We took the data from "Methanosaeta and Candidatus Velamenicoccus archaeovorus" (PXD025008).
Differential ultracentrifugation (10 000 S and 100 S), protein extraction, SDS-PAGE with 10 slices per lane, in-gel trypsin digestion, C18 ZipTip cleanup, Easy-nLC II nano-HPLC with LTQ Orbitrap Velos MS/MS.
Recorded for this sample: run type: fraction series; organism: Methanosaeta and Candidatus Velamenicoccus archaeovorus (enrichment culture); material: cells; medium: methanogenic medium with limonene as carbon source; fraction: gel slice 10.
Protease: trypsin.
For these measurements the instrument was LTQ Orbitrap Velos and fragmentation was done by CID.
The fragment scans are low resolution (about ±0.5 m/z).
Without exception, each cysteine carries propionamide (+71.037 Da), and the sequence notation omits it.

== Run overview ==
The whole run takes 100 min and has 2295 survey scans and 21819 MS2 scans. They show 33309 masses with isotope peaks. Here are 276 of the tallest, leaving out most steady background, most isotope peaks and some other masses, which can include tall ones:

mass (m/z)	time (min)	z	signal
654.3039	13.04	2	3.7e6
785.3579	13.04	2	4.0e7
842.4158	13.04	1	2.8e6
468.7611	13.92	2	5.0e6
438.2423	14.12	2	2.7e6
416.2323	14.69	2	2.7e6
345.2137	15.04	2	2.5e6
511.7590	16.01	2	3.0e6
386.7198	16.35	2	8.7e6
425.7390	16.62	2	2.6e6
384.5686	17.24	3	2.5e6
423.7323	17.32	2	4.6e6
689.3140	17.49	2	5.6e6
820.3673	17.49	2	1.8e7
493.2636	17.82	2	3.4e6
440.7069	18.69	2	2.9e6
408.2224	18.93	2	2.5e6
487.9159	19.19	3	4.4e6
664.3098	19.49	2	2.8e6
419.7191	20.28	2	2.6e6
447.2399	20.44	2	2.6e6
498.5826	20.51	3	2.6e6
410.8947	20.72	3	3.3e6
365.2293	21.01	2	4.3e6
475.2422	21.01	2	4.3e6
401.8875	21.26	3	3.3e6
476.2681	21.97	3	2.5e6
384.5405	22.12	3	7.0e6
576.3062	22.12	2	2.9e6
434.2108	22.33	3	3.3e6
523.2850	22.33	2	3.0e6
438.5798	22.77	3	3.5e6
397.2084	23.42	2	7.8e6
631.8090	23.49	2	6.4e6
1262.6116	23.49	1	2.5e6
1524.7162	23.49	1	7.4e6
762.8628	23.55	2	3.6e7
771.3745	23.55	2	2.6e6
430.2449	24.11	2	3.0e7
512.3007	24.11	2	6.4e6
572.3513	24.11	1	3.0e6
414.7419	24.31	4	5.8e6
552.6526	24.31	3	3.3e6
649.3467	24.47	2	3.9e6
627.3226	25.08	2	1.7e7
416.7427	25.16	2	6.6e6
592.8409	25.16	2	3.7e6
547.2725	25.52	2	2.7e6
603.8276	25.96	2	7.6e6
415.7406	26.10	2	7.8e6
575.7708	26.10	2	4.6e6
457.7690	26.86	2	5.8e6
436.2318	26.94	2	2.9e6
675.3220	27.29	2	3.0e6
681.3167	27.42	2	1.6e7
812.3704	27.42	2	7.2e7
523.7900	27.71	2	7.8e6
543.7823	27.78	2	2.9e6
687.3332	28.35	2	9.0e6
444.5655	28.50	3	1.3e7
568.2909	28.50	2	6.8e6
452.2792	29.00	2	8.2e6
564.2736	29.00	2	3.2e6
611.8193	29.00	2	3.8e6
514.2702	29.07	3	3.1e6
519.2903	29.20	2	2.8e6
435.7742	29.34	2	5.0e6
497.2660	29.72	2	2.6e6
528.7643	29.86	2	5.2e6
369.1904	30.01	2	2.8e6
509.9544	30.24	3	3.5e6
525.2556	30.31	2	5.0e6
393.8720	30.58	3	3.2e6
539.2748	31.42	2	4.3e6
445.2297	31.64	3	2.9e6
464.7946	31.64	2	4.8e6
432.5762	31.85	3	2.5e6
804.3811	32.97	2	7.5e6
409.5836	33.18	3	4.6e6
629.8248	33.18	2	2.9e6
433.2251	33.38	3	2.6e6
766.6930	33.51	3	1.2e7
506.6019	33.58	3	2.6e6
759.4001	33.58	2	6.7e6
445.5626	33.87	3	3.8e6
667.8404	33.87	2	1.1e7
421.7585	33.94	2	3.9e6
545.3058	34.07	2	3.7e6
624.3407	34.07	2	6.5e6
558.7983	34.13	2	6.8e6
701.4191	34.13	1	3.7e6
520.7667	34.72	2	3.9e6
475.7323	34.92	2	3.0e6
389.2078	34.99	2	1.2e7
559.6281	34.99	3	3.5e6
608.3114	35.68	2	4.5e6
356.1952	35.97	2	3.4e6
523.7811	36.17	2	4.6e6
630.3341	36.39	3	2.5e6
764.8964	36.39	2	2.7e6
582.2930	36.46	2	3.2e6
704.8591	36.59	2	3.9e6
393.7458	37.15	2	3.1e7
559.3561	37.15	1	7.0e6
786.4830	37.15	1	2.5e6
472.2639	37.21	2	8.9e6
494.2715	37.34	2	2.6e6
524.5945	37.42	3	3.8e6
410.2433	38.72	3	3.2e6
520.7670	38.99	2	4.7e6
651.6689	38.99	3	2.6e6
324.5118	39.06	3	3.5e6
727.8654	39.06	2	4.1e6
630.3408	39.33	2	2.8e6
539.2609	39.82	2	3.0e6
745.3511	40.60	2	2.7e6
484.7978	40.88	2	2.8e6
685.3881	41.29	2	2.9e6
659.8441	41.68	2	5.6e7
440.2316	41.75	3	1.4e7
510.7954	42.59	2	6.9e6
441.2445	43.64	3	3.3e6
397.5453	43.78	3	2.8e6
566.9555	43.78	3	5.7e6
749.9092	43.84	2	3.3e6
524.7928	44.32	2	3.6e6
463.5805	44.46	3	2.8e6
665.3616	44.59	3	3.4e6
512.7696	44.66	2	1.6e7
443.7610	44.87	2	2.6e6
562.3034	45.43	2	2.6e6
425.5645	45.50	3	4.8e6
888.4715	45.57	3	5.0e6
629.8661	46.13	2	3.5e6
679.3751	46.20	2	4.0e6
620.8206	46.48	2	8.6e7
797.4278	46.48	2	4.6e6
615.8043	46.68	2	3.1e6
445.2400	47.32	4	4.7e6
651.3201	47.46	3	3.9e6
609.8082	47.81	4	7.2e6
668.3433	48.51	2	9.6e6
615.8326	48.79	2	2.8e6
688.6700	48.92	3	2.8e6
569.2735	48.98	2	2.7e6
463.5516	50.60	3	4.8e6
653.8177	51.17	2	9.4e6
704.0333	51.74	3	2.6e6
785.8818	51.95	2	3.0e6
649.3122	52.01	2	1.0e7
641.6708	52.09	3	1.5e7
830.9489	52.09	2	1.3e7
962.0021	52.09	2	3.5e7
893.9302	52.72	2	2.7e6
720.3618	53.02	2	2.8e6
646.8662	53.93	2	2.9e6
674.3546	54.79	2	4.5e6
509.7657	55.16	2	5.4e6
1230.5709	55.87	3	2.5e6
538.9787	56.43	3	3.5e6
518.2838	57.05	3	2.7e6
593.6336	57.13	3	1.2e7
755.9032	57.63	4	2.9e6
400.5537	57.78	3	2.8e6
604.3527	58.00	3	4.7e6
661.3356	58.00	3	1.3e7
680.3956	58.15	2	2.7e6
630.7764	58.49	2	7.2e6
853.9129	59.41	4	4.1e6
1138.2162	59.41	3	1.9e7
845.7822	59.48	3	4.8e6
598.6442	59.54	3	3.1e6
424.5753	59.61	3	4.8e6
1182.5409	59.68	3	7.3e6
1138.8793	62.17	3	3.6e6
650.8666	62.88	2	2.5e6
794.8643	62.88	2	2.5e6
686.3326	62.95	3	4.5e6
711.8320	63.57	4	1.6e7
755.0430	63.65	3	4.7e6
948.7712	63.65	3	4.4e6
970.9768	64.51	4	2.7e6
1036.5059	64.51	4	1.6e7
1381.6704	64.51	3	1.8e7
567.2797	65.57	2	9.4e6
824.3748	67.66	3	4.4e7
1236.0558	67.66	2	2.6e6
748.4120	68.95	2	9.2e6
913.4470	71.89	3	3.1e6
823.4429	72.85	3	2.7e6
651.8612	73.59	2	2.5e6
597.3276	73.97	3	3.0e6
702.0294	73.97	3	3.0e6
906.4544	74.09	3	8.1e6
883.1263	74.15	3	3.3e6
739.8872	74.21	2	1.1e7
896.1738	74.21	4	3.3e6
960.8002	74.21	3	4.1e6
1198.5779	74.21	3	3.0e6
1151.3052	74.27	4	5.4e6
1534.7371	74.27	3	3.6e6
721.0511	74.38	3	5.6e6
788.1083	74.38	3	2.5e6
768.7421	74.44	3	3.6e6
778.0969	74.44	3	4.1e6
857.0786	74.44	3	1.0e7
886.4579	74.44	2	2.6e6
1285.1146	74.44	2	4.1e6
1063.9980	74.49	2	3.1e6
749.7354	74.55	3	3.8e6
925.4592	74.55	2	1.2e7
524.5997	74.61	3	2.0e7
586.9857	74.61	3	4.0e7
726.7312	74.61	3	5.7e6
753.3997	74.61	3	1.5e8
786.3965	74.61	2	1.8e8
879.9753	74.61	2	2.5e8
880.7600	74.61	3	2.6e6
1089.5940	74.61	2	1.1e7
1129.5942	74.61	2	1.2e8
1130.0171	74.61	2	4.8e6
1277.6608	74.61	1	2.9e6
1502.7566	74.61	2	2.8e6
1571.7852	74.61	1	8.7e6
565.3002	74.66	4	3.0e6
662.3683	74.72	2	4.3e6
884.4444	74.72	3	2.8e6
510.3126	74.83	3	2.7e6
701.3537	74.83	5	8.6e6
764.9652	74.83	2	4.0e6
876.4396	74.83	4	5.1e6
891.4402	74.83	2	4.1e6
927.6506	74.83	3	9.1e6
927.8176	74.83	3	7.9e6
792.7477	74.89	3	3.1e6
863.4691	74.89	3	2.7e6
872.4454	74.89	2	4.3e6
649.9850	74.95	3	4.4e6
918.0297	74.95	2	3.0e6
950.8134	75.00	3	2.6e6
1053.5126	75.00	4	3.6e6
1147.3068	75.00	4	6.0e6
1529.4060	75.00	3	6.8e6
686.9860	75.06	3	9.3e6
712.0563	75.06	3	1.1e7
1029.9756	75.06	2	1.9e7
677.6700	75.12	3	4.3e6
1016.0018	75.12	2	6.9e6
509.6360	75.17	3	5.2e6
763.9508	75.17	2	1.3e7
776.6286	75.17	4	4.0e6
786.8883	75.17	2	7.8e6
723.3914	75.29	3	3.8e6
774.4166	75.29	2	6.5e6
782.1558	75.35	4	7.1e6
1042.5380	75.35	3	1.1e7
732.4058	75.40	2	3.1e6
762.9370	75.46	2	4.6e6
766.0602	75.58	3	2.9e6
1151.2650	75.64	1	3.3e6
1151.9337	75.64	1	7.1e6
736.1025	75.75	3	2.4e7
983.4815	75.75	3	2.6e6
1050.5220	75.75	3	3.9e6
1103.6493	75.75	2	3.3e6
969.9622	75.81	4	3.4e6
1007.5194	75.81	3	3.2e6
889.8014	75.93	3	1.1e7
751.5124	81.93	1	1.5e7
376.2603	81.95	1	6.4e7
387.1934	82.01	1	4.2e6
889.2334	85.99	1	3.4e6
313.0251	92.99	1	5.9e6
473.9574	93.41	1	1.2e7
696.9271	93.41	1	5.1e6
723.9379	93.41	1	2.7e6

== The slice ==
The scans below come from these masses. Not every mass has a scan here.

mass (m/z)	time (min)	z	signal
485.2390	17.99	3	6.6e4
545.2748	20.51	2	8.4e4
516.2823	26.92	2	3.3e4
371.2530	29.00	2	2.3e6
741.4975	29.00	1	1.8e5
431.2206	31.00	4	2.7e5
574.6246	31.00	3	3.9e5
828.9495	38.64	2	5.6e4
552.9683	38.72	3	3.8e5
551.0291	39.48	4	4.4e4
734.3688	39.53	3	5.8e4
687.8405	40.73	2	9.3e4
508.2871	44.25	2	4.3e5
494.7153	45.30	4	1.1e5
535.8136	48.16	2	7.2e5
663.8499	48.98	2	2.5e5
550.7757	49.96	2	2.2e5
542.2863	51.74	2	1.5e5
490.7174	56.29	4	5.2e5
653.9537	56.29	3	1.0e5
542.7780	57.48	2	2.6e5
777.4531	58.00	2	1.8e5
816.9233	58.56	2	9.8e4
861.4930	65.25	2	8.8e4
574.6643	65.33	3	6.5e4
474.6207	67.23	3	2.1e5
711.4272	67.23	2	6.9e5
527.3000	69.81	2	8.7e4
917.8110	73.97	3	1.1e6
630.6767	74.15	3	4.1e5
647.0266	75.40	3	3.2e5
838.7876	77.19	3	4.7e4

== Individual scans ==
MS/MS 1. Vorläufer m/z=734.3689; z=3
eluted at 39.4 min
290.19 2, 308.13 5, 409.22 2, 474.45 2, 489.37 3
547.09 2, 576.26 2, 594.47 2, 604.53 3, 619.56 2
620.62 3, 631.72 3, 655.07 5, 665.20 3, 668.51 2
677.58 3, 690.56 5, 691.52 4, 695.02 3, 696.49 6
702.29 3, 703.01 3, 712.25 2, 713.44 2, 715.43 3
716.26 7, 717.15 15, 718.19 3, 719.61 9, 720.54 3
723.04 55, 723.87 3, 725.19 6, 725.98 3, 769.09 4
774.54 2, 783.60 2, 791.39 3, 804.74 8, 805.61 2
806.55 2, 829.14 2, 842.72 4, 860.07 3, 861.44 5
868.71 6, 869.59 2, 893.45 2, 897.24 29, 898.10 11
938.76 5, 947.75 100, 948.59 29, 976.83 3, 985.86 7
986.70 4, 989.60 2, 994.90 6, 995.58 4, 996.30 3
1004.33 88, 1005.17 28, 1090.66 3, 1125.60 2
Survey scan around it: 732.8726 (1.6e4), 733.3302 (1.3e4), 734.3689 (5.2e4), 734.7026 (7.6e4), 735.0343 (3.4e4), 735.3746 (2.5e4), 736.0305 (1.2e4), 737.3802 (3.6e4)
Proposed sequence: GHITGQAVEAFTQSGIDKEGR
Reliability: 0.99
Fragment assignments:
y18^2 947.75
y19^2 1004.33
y17^2 897.24
y6 717.15
y13^2 719.61
y8 861.44
b3 308.13
y14^2 769.09
y10 1090.66
y4 489.37
y6 isotope 718.19
b7 665.20
b4 409.22
b9 893.45
b6-H2O 576.26
y9 989.60

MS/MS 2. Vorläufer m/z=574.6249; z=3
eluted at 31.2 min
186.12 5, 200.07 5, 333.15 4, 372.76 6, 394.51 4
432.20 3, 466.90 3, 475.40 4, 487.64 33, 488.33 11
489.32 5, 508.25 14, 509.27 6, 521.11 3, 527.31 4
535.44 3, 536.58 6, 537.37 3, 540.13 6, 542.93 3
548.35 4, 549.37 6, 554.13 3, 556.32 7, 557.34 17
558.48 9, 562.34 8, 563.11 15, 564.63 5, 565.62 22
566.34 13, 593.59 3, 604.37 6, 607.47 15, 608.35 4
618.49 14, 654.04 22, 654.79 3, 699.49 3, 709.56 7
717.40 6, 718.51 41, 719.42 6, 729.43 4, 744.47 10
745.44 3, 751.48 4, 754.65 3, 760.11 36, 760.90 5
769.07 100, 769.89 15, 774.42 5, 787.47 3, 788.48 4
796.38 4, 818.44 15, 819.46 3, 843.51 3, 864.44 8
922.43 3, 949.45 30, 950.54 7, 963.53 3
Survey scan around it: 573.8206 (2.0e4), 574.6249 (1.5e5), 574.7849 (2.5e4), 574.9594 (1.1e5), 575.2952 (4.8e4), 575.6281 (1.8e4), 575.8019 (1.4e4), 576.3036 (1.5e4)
Proposed sequence: GKTEAYTQVHVFGER
Reliability: 0.99
Fragment assignments:
y13^2 769.07
y12^2 718.51
y13-H2O^2 760.11
b5 487.64
y11^2 654.04
y5 607.47
y4 508.25
y10^2 618.49
y6 744.47
y4 isotope 509.27
b2 186.12
b7 751.48
y5 isotope 608.35
y7 843.51
y6 isotope 745.44

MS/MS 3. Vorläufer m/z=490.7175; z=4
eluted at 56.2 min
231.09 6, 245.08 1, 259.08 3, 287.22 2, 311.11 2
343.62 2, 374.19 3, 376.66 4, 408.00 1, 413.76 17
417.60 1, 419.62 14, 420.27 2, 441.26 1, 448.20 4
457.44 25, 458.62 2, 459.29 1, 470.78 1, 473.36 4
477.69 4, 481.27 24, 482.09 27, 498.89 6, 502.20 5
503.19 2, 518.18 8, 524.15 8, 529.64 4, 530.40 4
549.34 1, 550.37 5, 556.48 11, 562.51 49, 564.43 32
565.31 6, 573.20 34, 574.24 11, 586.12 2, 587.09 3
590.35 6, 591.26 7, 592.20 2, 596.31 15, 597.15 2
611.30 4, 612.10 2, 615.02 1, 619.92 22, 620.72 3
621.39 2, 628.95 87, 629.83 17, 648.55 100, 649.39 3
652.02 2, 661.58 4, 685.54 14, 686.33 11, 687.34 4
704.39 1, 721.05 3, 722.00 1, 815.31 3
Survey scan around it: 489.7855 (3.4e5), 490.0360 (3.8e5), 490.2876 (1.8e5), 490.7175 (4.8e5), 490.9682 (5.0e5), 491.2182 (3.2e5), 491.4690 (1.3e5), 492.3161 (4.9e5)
Proposed sequence: QFDEAIEMTHHMWER
Reliability: 0.99
Fragment assignments:
y9^2 628.95
y13^3 562.51
b5-H2O 573.20
y8^2 564.43
y10^3 457.44
y11^3 481.27
y9-H2O^2 619.92
b14^3 596.31
y9^3 419.62
y10^2 685.54
y12^3 or b9-H2O^2 524.15
b5 591.26
y7^2 498.89
b4-H2O 502.20
b2-NH3 259.08
y11^2 721.05
b7-H2O 815.31
b3-NH3 374.19
y4 621.39
b5 isotope 592.20

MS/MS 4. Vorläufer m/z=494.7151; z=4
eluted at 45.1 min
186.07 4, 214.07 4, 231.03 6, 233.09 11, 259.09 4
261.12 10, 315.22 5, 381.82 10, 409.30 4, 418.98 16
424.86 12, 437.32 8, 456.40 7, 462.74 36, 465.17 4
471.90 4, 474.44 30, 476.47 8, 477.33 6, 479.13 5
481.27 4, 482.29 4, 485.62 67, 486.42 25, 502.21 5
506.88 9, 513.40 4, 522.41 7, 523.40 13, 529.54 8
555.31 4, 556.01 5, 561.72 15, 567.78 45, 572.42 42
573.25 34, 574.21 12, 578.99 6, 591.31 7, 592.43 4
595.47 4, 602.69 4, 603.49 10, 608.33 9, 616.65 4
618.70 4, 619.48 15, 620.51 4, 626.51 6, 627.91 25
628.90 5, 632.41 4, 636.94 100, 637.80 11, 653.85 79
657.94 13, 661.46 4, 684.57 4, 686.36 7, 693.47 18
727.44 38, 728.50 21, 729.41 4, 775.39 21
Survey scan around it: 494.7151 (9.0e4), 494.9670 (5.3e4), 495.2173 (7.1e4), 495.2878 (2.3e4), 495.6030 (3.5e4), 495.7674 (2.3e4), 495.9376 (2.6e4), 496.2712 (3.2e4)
Against scan 3, the neutral mass is about 15.99 Da heavier. The peaks in common include scan 3's b5. Moved by the same mass, divided by the ion's charge: scan 3's y7^2 to 506.88, y8^2 to 572.42, y9^2 to 636.94, y9^3 to 424.86, y10^2 to 693.47.
Proposed sequence: QFDEAIEMTHHM(+15.99)WER
Reliability: 0.70
Other possibilities: QFDEAIEM(+15.99)THHMWER (confidence 0.25)
Fragment assignments for the first candidate:
y9^2 636.94
y13^3 567.78
y8^2 572.42
y10^3 462.74
y9-H2O^2 627.91
y10^2 693.47
y9^3 424.86
y7^2 506.88
b5 591.31
b6-H2O 686.36
b4-H2O 502.21
b2-NH3 259.09
b5 isotope 592.43

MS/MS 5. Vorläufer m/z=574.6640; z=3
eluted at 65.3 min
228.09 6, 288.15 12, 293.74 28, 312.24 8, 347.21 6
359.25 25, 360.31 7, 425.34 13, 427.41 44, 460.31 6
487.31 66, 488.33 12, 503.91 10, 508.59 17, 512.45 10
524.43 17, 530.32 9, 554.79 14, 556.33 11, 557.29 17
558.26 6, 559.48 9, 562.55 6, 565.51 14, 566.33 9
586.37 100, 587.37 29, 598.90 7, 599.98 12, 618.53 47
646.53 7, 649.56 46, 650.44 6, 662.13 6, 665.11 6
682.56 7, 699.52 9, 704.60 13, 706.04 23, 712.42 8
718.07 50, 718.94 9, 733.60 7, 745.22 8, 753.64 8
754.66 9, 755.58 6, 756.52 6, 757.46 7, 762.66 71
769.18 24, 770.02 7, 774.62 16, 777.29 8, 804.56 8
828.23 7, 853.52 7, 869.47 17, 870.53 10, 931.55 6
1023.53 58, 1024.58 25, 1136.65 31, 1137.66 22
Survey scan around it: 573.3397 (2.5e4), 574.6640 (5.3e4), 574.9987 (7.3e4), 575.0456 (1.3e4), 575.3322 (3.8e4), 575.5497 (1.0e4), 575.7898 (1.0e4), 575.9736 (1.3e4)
Proposed sequence: VVLIVDDDPGIVQALR
Reliability: 0.99
Fragment assignments:
y5 586.37
y14^2 762.66
y4 487.31
b10 1023.53
b14^2 718.07
b12^2 618.53
y12^2 649.56
y8^2 427.41
b11 1136.65
y5 isotope 587.37
y5^2 293.74
y3 359.25
b10 isotope 1024.58
y13^2 706.04
b11 isotope 1137.66
b8 869.47
b5 524.43
b15^2 774.62
b4 425.34
y11^2 599.98
y4 isotope 488.33
y2 288.15
b10^2 512.45
b8 isotope 870.53
y6 699.52
y14-H2O^2 753.64
b3 312.24
y8 853.52
y3 isotope 360.31
y7 756.52

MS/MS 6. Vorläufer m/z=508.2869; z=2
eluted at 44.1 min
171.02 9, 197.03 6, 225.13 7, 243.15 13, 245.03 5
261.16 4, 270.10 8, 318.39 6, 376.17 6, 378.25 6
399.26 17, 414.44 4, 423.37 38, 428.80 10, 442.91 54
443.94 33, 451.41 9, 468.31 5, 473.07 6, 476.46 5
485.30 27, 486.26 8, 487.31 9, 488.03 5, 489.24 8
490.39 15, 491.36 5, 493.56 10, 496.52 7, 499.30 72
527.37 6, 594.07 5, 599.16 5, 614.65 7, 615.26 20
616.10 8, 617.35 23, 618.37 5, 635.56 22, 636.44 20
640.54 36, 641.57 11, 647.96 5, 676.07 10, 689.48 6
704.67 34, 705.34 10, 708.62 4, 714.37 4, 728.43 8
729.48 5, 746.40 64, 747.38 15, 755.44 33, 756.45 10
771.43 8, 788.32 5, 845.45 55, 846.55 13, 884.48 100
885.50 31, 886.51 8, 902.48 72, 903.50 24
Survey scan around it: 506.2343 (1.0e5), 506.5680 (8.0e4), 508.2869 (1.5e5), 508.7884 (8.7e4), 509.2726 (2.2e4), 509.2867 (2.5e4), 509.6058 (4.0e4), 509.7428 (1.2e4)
Proposed sequence: IGVEKLDEI
Reliability: 0.99
Fragment assignments:
b8 884.48
precursor-H2O^2 499.30
y8 902.48
y6 746.40
y7 845.45
b8^2 or y8-H2O^2 442.91
y7^2 423.37
b6 640.54
b7 755.44
b8 isotope 885.50
y8 isotope 903.50
y5 617.35
b4 399.26
y6 isotope 747.38
y2-H2O 243.15
y7 isotope 846.55
b6 isotope 641.57
b7 isotope 756.45
b2 171.02
y4 489.24
b3 270.10
y6-H2O 728.43
y3 376.17
b5 527.37
y5 isotope 618.37
y6-H2O isotope 729.48
y2 261.16

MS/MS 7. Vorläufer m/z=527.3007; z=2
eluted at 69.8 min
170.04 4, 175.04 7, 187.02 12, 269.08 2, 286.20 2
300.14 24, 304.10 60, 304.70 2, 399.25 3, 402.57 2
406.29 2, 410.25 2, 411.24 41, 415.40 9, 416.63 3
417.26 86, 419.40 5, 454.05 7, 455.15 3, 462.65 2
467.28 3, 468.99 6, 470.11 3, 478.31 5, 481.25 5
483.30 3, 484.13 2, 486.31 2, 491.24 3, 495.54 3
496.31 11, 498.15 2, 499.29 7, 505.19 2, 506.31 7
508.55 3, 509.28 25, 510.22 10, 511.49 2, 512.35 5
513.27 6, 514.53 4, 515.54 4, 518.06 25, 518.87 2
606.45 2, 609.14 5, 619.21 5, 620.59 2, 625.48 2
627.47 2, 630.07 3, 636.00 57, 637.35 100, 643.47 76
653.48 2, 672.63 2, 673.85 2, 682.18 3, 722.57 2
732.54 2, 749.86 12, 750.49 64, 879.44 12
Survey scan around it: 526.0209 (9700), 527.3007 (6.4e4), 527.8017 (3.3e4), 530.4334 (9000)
Proposed sequence: (-17.03)-QLGELLIER
Reliability: 0.99
Fragment assignments:
b6 637.35
y3 417.26
y5 643.47
b7 750.49
y2 304.10
b4 411.24
precursor-H2O^2 518.06
b8 879.44
a5 496.31
y7^2 415.40
y1 175.04
b5-H2O 506.31
y4-NH3 513.27
y4-H2O 512.35
y3-H2O 399.25
y2-H2O 286.20
y5-H2O 625.48

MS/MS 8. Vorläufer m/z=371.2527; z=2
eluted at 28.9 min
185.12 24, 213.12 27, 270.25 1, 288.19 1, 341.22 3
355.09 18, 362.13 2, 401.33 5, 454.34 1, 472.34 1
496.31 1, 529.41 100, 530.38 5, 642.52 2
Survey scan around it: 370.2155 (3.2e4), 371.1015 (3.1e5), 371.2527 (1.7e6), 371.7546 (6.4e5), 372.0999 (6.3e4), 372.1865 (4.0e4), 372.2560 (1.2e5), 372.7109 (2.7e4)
Proposed sequence: VIGAIIR
Reliability: 0.98
Fragment assignments:
y5 529.41
b2 213.12
a2 185.12
y5 isotope 530.38
y3 401.33
b4 341.22
y6 642.52
y2 288.19

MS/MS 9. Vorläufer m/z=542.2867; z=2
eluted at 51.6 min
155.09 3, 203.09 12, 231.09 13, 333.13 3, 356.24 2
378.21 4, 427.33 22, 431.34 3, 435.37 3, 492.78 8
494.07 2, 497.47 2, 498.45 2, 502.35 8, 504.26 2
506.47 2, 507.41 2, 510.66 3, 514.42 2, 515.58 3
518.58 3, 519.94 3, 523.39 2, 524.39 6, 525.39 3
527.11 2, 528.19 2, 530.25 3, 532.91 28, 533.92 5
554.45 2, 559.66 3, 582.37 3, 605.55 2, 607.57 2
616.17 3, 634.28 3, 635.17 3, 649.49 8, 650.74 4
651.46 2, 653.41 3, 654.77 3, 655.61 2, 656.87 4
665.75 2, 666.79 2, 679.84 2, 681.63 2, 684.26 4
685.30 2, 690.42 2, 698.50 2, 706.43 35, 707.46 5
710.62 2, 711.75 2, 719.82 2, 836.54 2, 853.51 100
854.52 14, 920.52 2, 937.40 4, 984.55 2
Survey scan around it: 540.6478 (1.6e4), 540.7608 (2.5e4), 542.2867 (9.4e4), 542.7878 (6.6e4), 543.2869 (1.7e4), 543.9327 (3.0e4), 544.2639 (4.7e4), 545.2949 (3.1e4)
Proposed sequence: VMFGFANGIK
Reliability: 0.99
Fragment assignments:
y8 853.51
y7 706.43
y8^2 427.33
y8 isotope 854.52
b2 231.09
a2 203.09
y5 502.35
y9^2 492.78
y6 649.49
y7 isotope 707.46
b9 937.40
b3 378.21
b5 582.37
y4 431.34
b4 435.37
b6 653.41
y9 984.55
y8-NH3 836.54

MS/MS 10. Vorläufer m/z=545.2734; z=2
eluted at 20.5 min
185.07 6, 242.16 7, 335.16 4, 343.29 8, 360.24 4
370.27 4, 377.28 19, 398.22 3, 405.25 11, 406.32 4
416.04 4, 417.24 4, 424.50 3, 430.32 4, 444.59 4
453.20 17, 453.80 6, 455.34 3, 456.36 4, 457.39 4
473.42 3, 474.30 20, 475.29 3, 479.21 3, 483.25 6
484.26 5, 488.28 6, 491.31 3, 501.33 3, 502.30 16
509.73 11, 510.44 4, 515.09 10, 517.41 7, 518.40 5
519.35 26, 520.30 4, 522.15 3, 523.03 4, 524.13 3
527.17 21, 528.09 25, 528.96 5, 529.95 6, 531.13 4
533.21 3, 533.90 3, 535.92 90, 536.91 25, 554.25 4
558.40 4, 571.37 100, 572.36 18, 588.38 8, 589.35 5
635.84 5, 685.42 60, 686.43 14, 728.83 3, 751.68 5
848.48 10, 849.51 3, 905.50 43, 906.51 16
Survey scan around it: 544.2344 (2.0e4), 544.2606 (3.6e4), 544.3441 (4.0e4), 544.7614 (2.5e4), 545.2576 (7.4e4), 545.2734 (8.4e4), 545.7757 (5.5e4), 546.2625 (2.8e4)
Proposed sequence: ALGYNPNNAR
Reliability: 0.99
Fragment assignments:
y5 571.37
precursor-H2O^2 535.92
y6 685.42
y8 905.50
b5 519.35
y4 474.30
a4 377.28
y5 isotope 572.36
y8^2 453.20
b5-NH3 502.30
y8 isotope 906.51
y6 isotope 686.43
b4 405.25
y9^2 509.73
y7 848.48
y6^2 or y3-NH3 343.29
a6 588.38
b3 242.16
y3 360.24
y4-H2O 456.36
b5 isotope 520.30
b4 isotope 406.32
y7 isotope 849.51
y4 isotope 475.29
b5-H2O 501.33
a5 491.31

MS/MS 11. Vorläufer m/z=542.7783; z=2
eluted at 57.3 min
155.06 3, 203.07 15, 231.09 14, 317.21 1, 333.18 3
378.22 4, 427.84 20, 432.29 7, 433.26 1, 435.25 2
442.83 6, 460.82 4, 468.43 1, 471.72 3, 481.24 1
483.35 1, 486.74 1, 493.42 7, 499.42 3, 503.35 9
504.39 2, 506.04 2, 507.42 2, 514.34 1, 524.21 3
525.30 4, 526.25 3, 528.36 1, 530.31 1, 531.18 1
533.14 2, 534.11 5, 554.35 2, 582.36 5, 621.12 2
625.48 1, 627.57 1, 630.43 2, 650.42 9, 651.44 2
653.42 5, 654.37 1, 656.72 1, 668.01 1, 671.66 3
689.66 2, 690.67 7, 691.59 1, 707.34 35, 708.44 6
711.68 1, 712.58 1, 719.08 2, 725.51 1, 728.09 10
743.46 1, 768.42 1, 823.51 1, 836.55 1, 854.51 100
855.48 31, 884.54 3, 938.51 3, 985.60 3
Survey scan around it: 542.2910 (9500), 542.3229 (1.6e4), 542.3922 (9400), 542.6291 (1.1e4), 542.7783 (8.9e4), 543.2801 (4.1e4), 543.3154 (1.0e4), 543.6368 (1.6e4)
Relative to scan 9, the neutral mass is about 0.98 Da heavier. Shared peaks include scan 9's b2, b3, b4, b5 and b6.
Proposed sequence: VMFGFAN(+0.98)GIK
Reliability: 0.99
Fragment assignments:
y8 854.51
y7 707.34
y8 isotope 855.48
y8^2 427.84
a2 203.07
b2 231.09
y5 503.35
y6 650.42
y4 432.29
y9^2 493.42
y7 isotope 708.44
b6 653.42
b5 582.36
b3 378.22
b9 938.51
y9 985.60
b4 435.25
y6 isotope 651.44
y5 isotope 504.39
b6 isotope 654.37
y4 isotope 433.26

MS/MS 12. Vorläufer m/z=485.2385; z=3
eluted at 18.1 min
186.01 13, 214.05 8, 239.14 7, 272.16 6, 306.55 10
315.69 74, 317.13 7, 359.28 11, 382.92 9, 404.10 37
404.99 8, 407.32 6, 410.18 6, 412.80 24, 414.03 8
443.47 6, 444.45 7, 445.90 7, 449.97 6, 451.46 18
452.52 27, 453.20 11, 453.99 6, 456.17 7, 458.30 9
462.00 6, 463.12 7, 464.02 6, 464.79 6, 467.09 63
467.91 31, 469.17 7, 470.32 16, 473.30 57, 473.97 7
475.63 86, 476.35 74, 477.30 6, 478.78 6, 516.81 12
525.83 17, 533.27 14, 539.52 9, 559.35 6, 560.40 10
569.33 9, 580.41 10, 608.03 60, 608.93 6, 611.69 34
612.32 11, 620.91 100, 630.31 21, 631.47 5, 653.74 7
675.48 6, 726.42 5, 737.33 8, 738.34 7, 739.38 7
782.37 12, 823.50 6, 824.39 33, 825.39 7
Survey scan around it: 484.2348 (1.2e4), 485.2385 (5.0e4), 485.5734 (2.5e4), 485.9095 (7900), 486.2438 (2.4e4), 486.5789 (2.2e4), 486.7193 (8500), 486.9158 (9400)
Proposed sequence: NVIHASDSPESAAR
Reliability: 0.99
Fragment assignments:
y12^2 620.91
y6^2 315.69
y4 404.10
b8 824.39
b8^2 412.80
y6 630.31
b10^2 525.83
y5 533.27
a2 186.01
b10-H2O^2 516.81
y7^2 359.28
b11-H2O^2 560.40
b11^2 569.33
b2 214.05
b7 737.33
y4 isotope 404.99
b8 isotope 825.39
y3 317.13
y6 isotope 631.47

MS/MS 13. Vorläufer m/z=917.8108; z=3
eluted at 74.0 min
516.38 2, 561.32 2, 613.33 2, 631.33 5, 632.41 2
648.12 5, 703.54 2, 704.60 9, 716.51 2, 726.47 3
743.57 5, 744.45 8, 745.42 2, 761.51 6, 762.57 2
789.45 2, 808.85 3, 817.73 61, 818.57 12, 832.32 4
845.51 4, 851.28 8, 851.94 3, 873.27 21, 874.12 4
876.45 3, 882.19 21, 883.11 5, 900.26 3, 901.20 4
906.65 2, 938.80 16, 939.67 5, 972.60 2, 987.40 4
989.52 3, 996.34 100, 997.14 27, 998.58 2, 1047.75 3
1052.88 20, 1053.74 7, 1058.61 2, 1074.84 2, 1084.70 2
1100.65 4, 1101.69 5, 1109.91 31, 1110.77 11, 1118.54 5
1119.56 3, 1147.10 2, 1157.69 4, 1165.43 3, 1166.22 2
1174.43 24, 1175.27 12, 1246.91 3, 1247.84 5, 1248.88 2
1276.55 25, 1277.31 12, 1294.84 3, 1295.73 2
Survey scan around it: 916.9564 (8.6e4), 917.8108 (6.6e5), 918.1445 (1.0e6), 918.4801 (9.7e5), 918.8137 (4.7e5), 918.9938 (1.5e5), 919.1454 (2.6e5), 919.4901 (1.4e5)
Proposed sequence: SIGFENIDLEPEIHVQNIVASADLK
Reliability: 0.99
Fragment assignments:
y18^2 996.34
y15^2 817.73
y20^2 or b20^2 1109.91
y23^2 1276.55
y21^2 1174.43
y16^2 882.19
y16-H2O^2 or y16-NH3^2 873.27
y19^2 1052.88
y17^2 938.80
y13^2 704.60
b7 761.51
y22^2 1247.84
b10 1118.54
y11 1157.69
b8 876.45
b9 989.52
b10 isotope 1119.56
y7 703.54
y10 1058.61
b7 isotope 762.57

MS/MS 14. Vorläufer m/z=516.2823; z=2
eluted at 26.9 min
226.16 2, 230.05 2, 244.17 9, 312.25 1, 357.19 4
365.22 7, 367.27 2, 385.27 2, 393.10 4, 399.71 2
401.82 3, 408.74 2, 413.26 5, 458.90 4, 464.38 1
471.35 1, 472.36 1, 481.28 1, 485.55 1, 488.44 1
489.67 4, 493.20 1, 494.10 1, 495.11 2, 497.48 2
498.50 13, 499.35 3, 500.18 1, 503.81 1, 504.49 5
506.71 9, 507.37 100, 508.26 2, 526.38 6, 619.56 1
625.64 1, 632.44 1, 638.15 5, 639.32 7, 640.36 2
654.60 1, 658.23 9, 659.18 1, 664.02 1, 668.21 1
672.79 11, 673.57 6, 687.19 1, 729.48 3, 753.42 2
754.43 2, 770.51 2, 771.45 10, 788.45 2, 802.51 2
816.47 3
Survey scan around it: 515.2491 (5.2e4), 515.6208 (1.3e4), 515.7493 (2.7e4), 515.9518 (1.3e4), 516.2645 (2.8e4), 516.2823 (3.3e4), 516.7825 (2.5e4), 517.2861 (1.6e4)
Proposed sequence: QSSPQFIPK
Reliability: 0.65
Fragment assignments:
precursor-H2O^2 507.37
b7-NH3 771.45
y2 244.17
b6-NH3 658.23
y6^2 365.22
y3 357.19
y6 729.48
y7 816.47
b6-NH3 isotope 659.18

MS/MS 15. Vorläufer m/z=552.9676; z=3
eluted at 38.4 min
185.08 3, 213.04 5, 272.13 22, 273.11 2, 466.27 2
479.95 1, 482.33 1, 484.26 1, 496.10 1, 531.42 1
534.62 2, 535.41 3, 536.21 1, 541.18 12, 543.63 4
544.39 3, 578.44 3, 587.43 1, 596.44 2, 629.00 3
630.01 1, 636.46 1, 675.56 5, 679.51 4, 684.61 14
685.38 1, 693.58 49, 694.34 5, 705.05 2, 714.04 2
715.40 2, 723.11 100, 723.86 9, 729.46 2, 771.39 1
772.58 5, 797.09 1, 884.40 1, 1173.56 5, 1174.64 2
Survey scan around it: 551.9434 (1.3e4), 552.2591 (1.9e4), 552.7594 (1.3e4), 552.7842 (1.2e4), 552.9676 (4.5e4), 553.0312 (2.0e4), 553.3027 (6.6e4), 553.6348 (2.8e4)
Proposed sequence: IVSTTIQEEIRDPR
Reliability: 0.99
Fragment assignments:
y12^2 723.11
b12^2 693.58
y2 or a3 272.13
b12-H2O^2 684.61
y13^2 772.58
b2 213.04
y11^2 679.51
a2 185.08
y9^2 578.44
y10^2 629.00
y12-H2O^2 714.04

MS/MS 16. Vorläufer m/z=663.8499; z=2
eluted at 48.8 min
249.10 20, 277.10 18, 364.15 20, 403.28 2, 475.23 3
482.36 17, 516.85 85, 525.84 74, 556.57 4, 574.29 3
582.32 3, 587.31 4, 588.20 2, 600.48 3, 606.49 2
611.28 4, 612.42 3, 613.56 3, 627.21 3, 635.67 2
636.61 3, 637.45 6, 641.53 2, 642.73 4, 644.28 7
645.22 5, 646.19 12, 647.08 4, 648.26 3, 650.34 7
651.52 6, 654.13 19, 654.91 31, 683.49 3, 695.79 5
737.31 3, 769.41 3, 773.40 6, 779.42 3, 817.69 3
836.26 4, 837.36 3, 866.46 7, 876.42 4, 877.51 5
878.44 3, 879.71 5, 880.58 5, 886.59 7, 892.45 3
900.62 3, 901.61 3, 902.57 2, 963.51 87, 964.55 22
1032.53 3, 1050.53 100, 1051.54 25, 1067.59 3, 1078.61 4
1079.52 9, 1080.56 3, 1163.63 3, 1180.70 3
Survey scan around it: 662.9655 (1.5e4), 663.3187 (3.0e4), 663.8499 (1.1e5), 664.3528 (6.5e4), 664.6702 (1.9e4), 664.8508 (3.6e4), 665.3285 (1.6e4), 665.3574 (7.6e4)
Proposed sequence: YLSPSEYNILK
Reliability: 0.99
Fragment assignments:
y9 1050.53
y8 963.51
y9-H2O^2 516.85
y9^2 525.84
precursor-H2O^2 654.91
y9 isotope 1051.54
y8 isotope 964.55
a2 249.10
b3 364.15
b2 277.10
y8^2 482.36
y7 866.46
y5 650.34
y6 779.42
b10 1180.70
y10^2 582.32
b9 1067.59
y9-H2O 1032.53

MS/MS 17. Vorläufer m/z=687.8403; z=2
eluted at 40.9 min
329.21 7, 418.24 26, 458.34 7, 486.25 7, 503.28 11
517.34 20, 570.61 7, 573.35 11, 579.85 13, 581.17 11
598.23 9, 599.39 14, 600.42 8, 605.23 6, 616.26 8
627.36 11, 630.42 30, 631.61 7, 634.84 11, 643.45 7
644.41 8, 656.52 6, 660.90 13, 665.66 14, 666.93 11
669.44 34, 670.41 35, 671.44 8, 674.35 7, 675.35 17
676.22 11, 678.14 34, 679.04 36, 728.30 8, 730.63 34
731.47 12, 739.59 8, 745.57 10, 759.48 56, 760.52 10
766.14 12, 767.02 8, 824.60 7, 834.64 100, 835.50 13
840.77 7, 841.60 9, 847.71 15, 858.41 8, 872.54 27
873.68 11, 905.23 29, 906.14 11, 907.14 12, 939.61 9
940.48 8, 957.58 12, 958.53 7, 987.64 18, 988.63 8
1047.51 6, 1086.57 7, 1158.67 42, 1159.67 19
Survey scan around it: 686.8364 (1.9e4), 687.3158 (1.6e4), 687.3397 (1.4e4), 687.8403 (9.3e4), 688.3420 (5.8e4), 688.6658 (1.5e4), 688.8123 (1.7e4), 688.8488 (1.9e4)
Proposed sequence: SEGNDLELVEAAK
Reliability: 0.99
Fragment assignments:
y7 759.48
y11 1158.67
precursor-H2O^2 679.04
y6 630.42
y8 872.54
y4 418.24
y5 517.34
y11 isotope 1159.67
y9 987.64
y11^2 579.85
b9 957.58
y8 isotope 873.68
b5 503.28
y7 isotope 760.52
b6-H2O 598.23
y9 isotope 988.63
y12^2 644.41
b8 858.41
b7-NH3 728.30
b6 616.26
b9 isotope 958.53
y6 isotope 631.61
b10 1086.57
b5-NH3 486.25

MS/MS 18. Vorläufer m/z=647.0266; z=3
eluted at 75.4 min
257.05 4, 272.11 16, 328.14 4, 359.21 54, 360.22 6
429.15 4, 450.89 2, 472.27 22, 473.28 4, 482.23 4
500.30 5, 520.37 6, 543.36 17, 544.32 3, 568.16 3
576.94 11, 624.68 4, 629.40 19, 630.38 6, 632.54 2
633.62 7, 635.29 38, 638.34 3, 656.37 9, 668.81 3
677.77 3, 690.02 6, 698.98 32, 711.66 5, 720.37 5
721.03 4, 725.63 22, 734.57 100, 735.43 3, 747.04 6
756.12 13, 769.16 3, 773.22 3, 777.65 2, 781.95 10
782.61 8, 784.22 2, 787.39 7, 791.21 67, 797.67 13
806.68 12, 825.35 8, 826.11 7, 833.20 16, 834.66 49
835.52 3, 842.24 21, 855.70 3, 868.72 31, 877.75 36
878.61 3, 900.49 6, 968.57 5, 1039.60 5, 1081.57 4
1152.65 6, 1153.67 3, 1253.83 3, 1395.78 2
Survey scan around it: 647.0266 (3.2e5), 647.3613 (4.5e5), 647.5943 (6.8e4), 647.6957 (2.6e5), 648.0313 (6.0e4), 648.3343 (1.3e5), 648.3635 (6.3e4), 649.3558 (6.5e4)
Proposed sequence: GQAATAPTDLIIMLALSPR
Reliability: 0.99
Fragment assignments:
b15^2 734.57
b16^2 791.21
y3 359.21
b17^2 834.66
y17^2 877.75
b14^2 698.98
y4 472.27
b15-H2O^2 725.63
y16^2 842.24
y5 543.36
y2 272.11
y16-H2O^2 833.20
y14^2 756.12
y15-H2O^2 797.67
y15^2 806.68
b12^2 576.94
b16-H2O^2 781.95
y6 656.37
y7 787.39
y8 900.49
b11^2 520.37
y3 isotope 360.22
b12 1152.65
b11 1039.60
y13^2 720.37
b6 500.30
b6-H2O 482.23
y4 isotope 473.28
b3 257.05
b5 429.15
b4 328.14
y6-H2O 638.34
y5 isotope 544.32
b12 isotope 1153.67
y8^2 450.89

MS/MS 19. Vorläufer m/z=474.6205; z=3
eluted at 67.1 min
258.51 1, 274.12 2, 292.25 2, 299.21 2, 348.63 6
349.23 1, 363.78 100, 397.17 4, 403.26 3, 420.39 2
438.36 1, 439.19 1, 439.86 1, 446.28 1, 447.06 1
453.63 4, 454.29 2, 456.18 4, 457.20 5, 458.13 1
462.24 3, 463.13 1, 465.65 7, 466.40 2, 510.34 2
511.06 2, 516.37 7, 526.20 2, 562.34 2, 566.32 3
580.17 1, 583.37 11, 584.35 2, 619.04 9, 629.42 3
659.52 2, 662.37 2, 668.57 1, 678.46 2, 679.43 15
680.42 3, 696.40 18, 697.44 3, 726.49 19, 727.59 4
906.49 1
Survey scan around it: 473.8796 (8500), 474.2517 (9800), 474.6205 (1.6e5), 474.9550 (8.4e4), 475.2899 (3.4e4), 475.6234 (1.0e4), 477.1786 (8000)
Proposed sequence: NAINIGLPIIEVR
Reliability: 0.99
Fragment assignments:
y6^2 363.78
y6 726.49
b7 696.40
b7-NH3 679.43
b6 583.37
y11^2 619.04
y4 516.37
b8^2 397.17
y6 isotope 727.59
b7 isotope 697.44
y5 629.42
y3 403.26
b7-NH3 isotope 680.42
y2 274.12
b10^2 510.34
y10^2 562.34
b6 isotope 584.35

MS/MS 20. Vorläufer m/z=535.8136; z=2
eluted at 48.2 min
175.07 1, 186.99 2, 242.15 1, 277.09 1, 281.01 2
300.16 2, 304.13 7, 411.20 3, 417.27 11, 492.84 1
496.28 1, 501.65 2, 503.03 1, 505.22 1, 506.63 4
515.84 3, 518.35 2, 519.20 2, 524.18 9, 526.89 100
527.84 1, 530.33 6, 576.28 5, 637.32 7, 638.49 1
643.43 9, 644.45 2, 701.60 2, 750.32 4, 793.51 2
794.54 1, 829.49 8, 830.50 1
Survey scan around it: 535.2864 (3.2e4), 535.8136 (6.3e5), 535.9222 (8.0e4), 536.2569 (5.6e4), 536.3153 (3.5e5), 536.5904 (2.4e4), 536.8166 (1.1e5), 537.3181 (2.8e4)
Relative to scan 7, this peptide measures about 17.03 Da heavier. Recurring here: that scan's y2, y3 and y5.
Proposed sequence: QLGELLIER
Reliability: 0.99
Fragment assignments:
precursor-H2O^2 526.89
y3 417.27
y5 643.43
b5-NH3 524.18
y7 829.49
b6-NH3 637.32
y2 304.13
y4 530.33
b7-NH3 750.32
b4-NH3 411.20
y5 isotope 644.45
y7 isotope 830.50
b6-NH3 isotope 638.49

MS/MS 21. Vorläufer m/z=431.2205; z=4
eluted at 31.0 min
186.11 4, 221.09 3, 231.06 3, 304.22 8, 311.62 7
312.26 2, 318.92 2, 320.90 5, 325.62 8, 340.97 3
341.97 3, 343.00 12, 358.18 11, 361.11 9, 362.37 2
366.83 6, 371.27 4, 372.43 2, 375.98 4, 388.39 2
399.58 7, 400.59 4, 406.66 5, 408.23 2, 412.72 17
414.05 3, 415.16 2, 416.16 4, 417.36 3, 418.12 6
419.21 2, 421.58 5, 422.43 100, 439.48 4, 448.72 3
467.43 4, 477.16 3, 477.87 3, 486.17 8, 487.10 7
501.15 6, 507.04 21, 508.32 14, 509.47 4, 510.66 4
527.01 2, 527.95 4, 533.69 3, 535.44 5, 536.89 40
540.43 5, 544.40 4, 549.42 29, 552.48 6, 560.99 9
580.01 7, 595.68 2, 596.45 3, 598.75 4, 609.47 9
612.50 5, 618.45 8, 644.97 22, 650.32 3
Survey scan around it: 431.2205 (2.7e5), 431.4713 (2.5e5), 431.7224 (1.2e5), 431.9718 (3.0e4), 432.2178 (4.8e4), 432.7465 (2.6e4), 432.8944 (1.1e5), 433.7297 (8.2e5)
Proposed sequence: GKTEAYTQVHVFGER
Reliability: 0.99
Fragment assignments:
y7^2 422.43
y9^2 536.89
b10-H2O^2 549.42
y11-H2O^2 644.97
y10^3 412.72
y4 508.32
y3 361.11
y10-H2O^2 609.47
y8^2 486.17
y2 304.22
b4 416.16
y4 isotope 509.47
b2 186.11
b6 650.32

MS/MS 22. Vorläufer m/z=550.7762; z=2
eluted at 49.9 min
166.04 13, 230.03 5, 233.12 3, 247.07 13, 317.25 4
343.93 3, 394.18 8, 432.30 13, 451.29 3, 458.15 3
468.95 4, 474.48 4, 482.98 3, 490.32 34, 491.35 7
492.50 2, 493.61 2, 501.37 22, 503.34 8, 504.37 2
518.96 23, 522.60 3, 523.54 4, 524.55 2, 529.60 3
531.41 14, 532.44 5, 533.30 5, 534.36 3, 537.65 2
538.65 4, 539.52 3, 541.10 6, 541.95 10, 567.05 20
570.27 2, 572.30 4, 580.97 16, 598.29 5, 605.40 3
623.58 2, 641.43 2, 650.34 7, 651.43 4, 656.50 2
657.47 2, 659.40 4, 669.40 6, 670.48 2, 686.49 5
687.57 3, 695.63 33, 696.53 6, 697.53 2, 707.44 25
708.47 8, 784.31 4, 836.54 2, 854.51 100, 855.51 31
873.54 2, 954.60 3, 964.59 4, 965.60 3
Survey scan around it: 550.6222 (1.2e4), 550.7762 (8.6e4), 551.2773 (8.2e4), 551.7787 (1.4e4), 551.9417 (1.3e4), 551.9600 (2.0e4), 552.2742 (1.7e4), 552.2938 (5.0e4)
Against scan 11, this peptide measures about 16.00 Da heavier. Recurring here: that scan's y4, y5, y6, y7 and y8. Shifted by that mass: that scan's b2 to 247.07, b3 to 394.18, b4 to 451.29, b5 to 598.29, b6 to 669.40.
Proposed sequence: VM(+15.99)FGFAN(+0.98)GIK
Reliability: 0.99
Fragment assignments:
y8 854.51
y8 isotope 855.51
y7 707.44
y9^2 501.37
b2 247.07
y4 432.30
precursor-H2O^2 541.95
b3 394.18
y7 isotope 708.47
y5 503.34
y6 650.34
b6 669.40
b5 598.29
y3 317.25
b7 784.31
b9 954.60
b4 451.29
y5 isotope 504.37
b6 isotope 670.48

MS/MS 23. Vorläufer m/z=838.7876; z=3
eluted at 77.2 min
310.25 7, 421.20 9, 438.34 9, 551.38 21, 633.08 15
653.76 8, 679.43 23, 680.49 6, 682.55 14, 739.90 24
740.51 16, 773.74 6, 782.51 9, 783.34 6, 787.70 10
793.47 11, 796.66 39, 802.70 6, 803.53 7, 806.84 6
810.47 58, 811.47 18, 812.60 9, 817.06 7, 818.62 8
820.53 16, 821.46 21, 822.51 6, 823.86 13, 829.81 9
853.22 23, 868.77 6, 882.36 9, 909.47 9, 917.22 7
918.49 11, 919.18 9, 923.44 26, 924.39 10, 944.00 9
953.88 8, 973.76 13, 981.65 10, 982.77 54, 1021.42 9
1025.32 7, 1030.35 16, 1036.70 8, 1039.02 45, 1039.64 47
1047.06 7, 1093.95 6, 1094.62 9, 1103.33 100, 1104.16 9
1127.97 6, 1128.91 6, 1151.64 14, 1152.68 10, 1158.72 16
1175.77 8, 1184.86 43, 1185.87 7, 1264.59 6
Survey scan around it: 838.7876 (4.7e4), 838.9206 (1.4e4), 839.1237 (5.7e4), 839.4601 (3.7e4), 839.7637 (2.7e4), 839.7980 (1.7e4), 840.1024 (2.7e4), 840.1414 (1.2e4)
Proposed sequence: TAPLPKDIIDEAVDILMQLQYK
Reliability: 0.99
Fragment assignments:
b20^2 1103.33
y6 810.47
b18^2 982.77
b19^2 1039.02
b21^2 1184.86
b15^2 796.66
y7 923.44
b14^2 739.90
y5 679.43
b16^2 853.22
y4 551.38
y6 isotope 811.47
b19-H2O^2 1030.35
b12^2 633.08
y9 1151.64
b13^2 682.55
b18-H2O^2 973.76
b17^2 918.49
y6-NH3 793.47
y9 isotope 1152.68
y7 isotope 924.39
b15-H2O^2 787.70
y3 438.34
y8 or a10 1036.70
b8-H2O 818.62
y2 310.25
b12 1264.59
y5 isotope 680.49

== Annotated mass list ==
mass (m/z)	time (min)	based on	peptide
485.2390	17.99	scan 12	NVIHASDSPESAAR
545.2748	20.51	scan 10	ALGYNPNNAR
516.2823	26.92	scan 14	QSSPQFIPK (uncertain)
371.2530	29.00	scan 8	VIGAIIR
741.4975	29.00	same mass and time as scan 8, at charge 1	VIGAIIR
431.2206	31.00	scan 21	GKTEAYTQVHVFGER
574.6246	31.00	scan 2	GKTEAYTQVHVFGER
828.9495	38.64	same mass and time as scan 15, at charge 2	IVSTTIQEEIRDPR
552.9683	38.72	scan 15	IVSTTIQEEIRDPR
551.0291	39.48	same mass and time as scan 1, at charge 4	GHITGQAVEAFTQSGIDKEGR
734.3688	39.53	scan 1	GHITGQAVEAFTQSGIDKEGR
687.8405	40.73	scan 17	SEGNDLELVEAAK
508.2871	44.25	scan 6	IGVEKLDEI
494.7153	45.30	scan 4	QFDEAIEMTHHM(+15.99)WER (site uncertain)
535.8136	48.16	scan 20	QLGELLIER
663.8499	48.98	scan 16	YLSPSEYNILK
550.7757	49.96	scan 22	VM(+15.99)FGFAN(+0.98)GIK
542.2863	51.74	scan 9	VMFGFANGIK
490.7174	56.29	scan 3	QFDEAIEMTHHMWER
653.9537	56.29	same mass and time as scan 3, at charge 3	QFDEAIEMTHHMWER
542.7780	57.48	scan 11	VMFGFAN(+0.98)GIK
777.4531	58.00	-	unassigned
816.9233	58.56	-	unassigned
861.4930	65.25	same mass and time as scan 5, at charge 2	VVLIVDDDPGIVQALR
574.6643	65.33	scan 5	VVLIVDDDPGIVQALR
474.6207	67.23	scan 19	NAINIGLPIIEVR
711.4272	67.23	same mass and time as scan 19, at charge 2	NAINIGLPIIEVR
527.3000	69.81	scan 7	(-17.03)-QLGELLIER
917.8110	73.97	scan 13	SIGFENIDLEPEIHVQNIVASADLK
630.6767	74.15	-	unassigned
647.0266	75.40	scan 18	GQAATAPTDLIIMLALSPR
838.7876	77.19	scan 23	TAPLPKDIIDEAVDILMQLQYK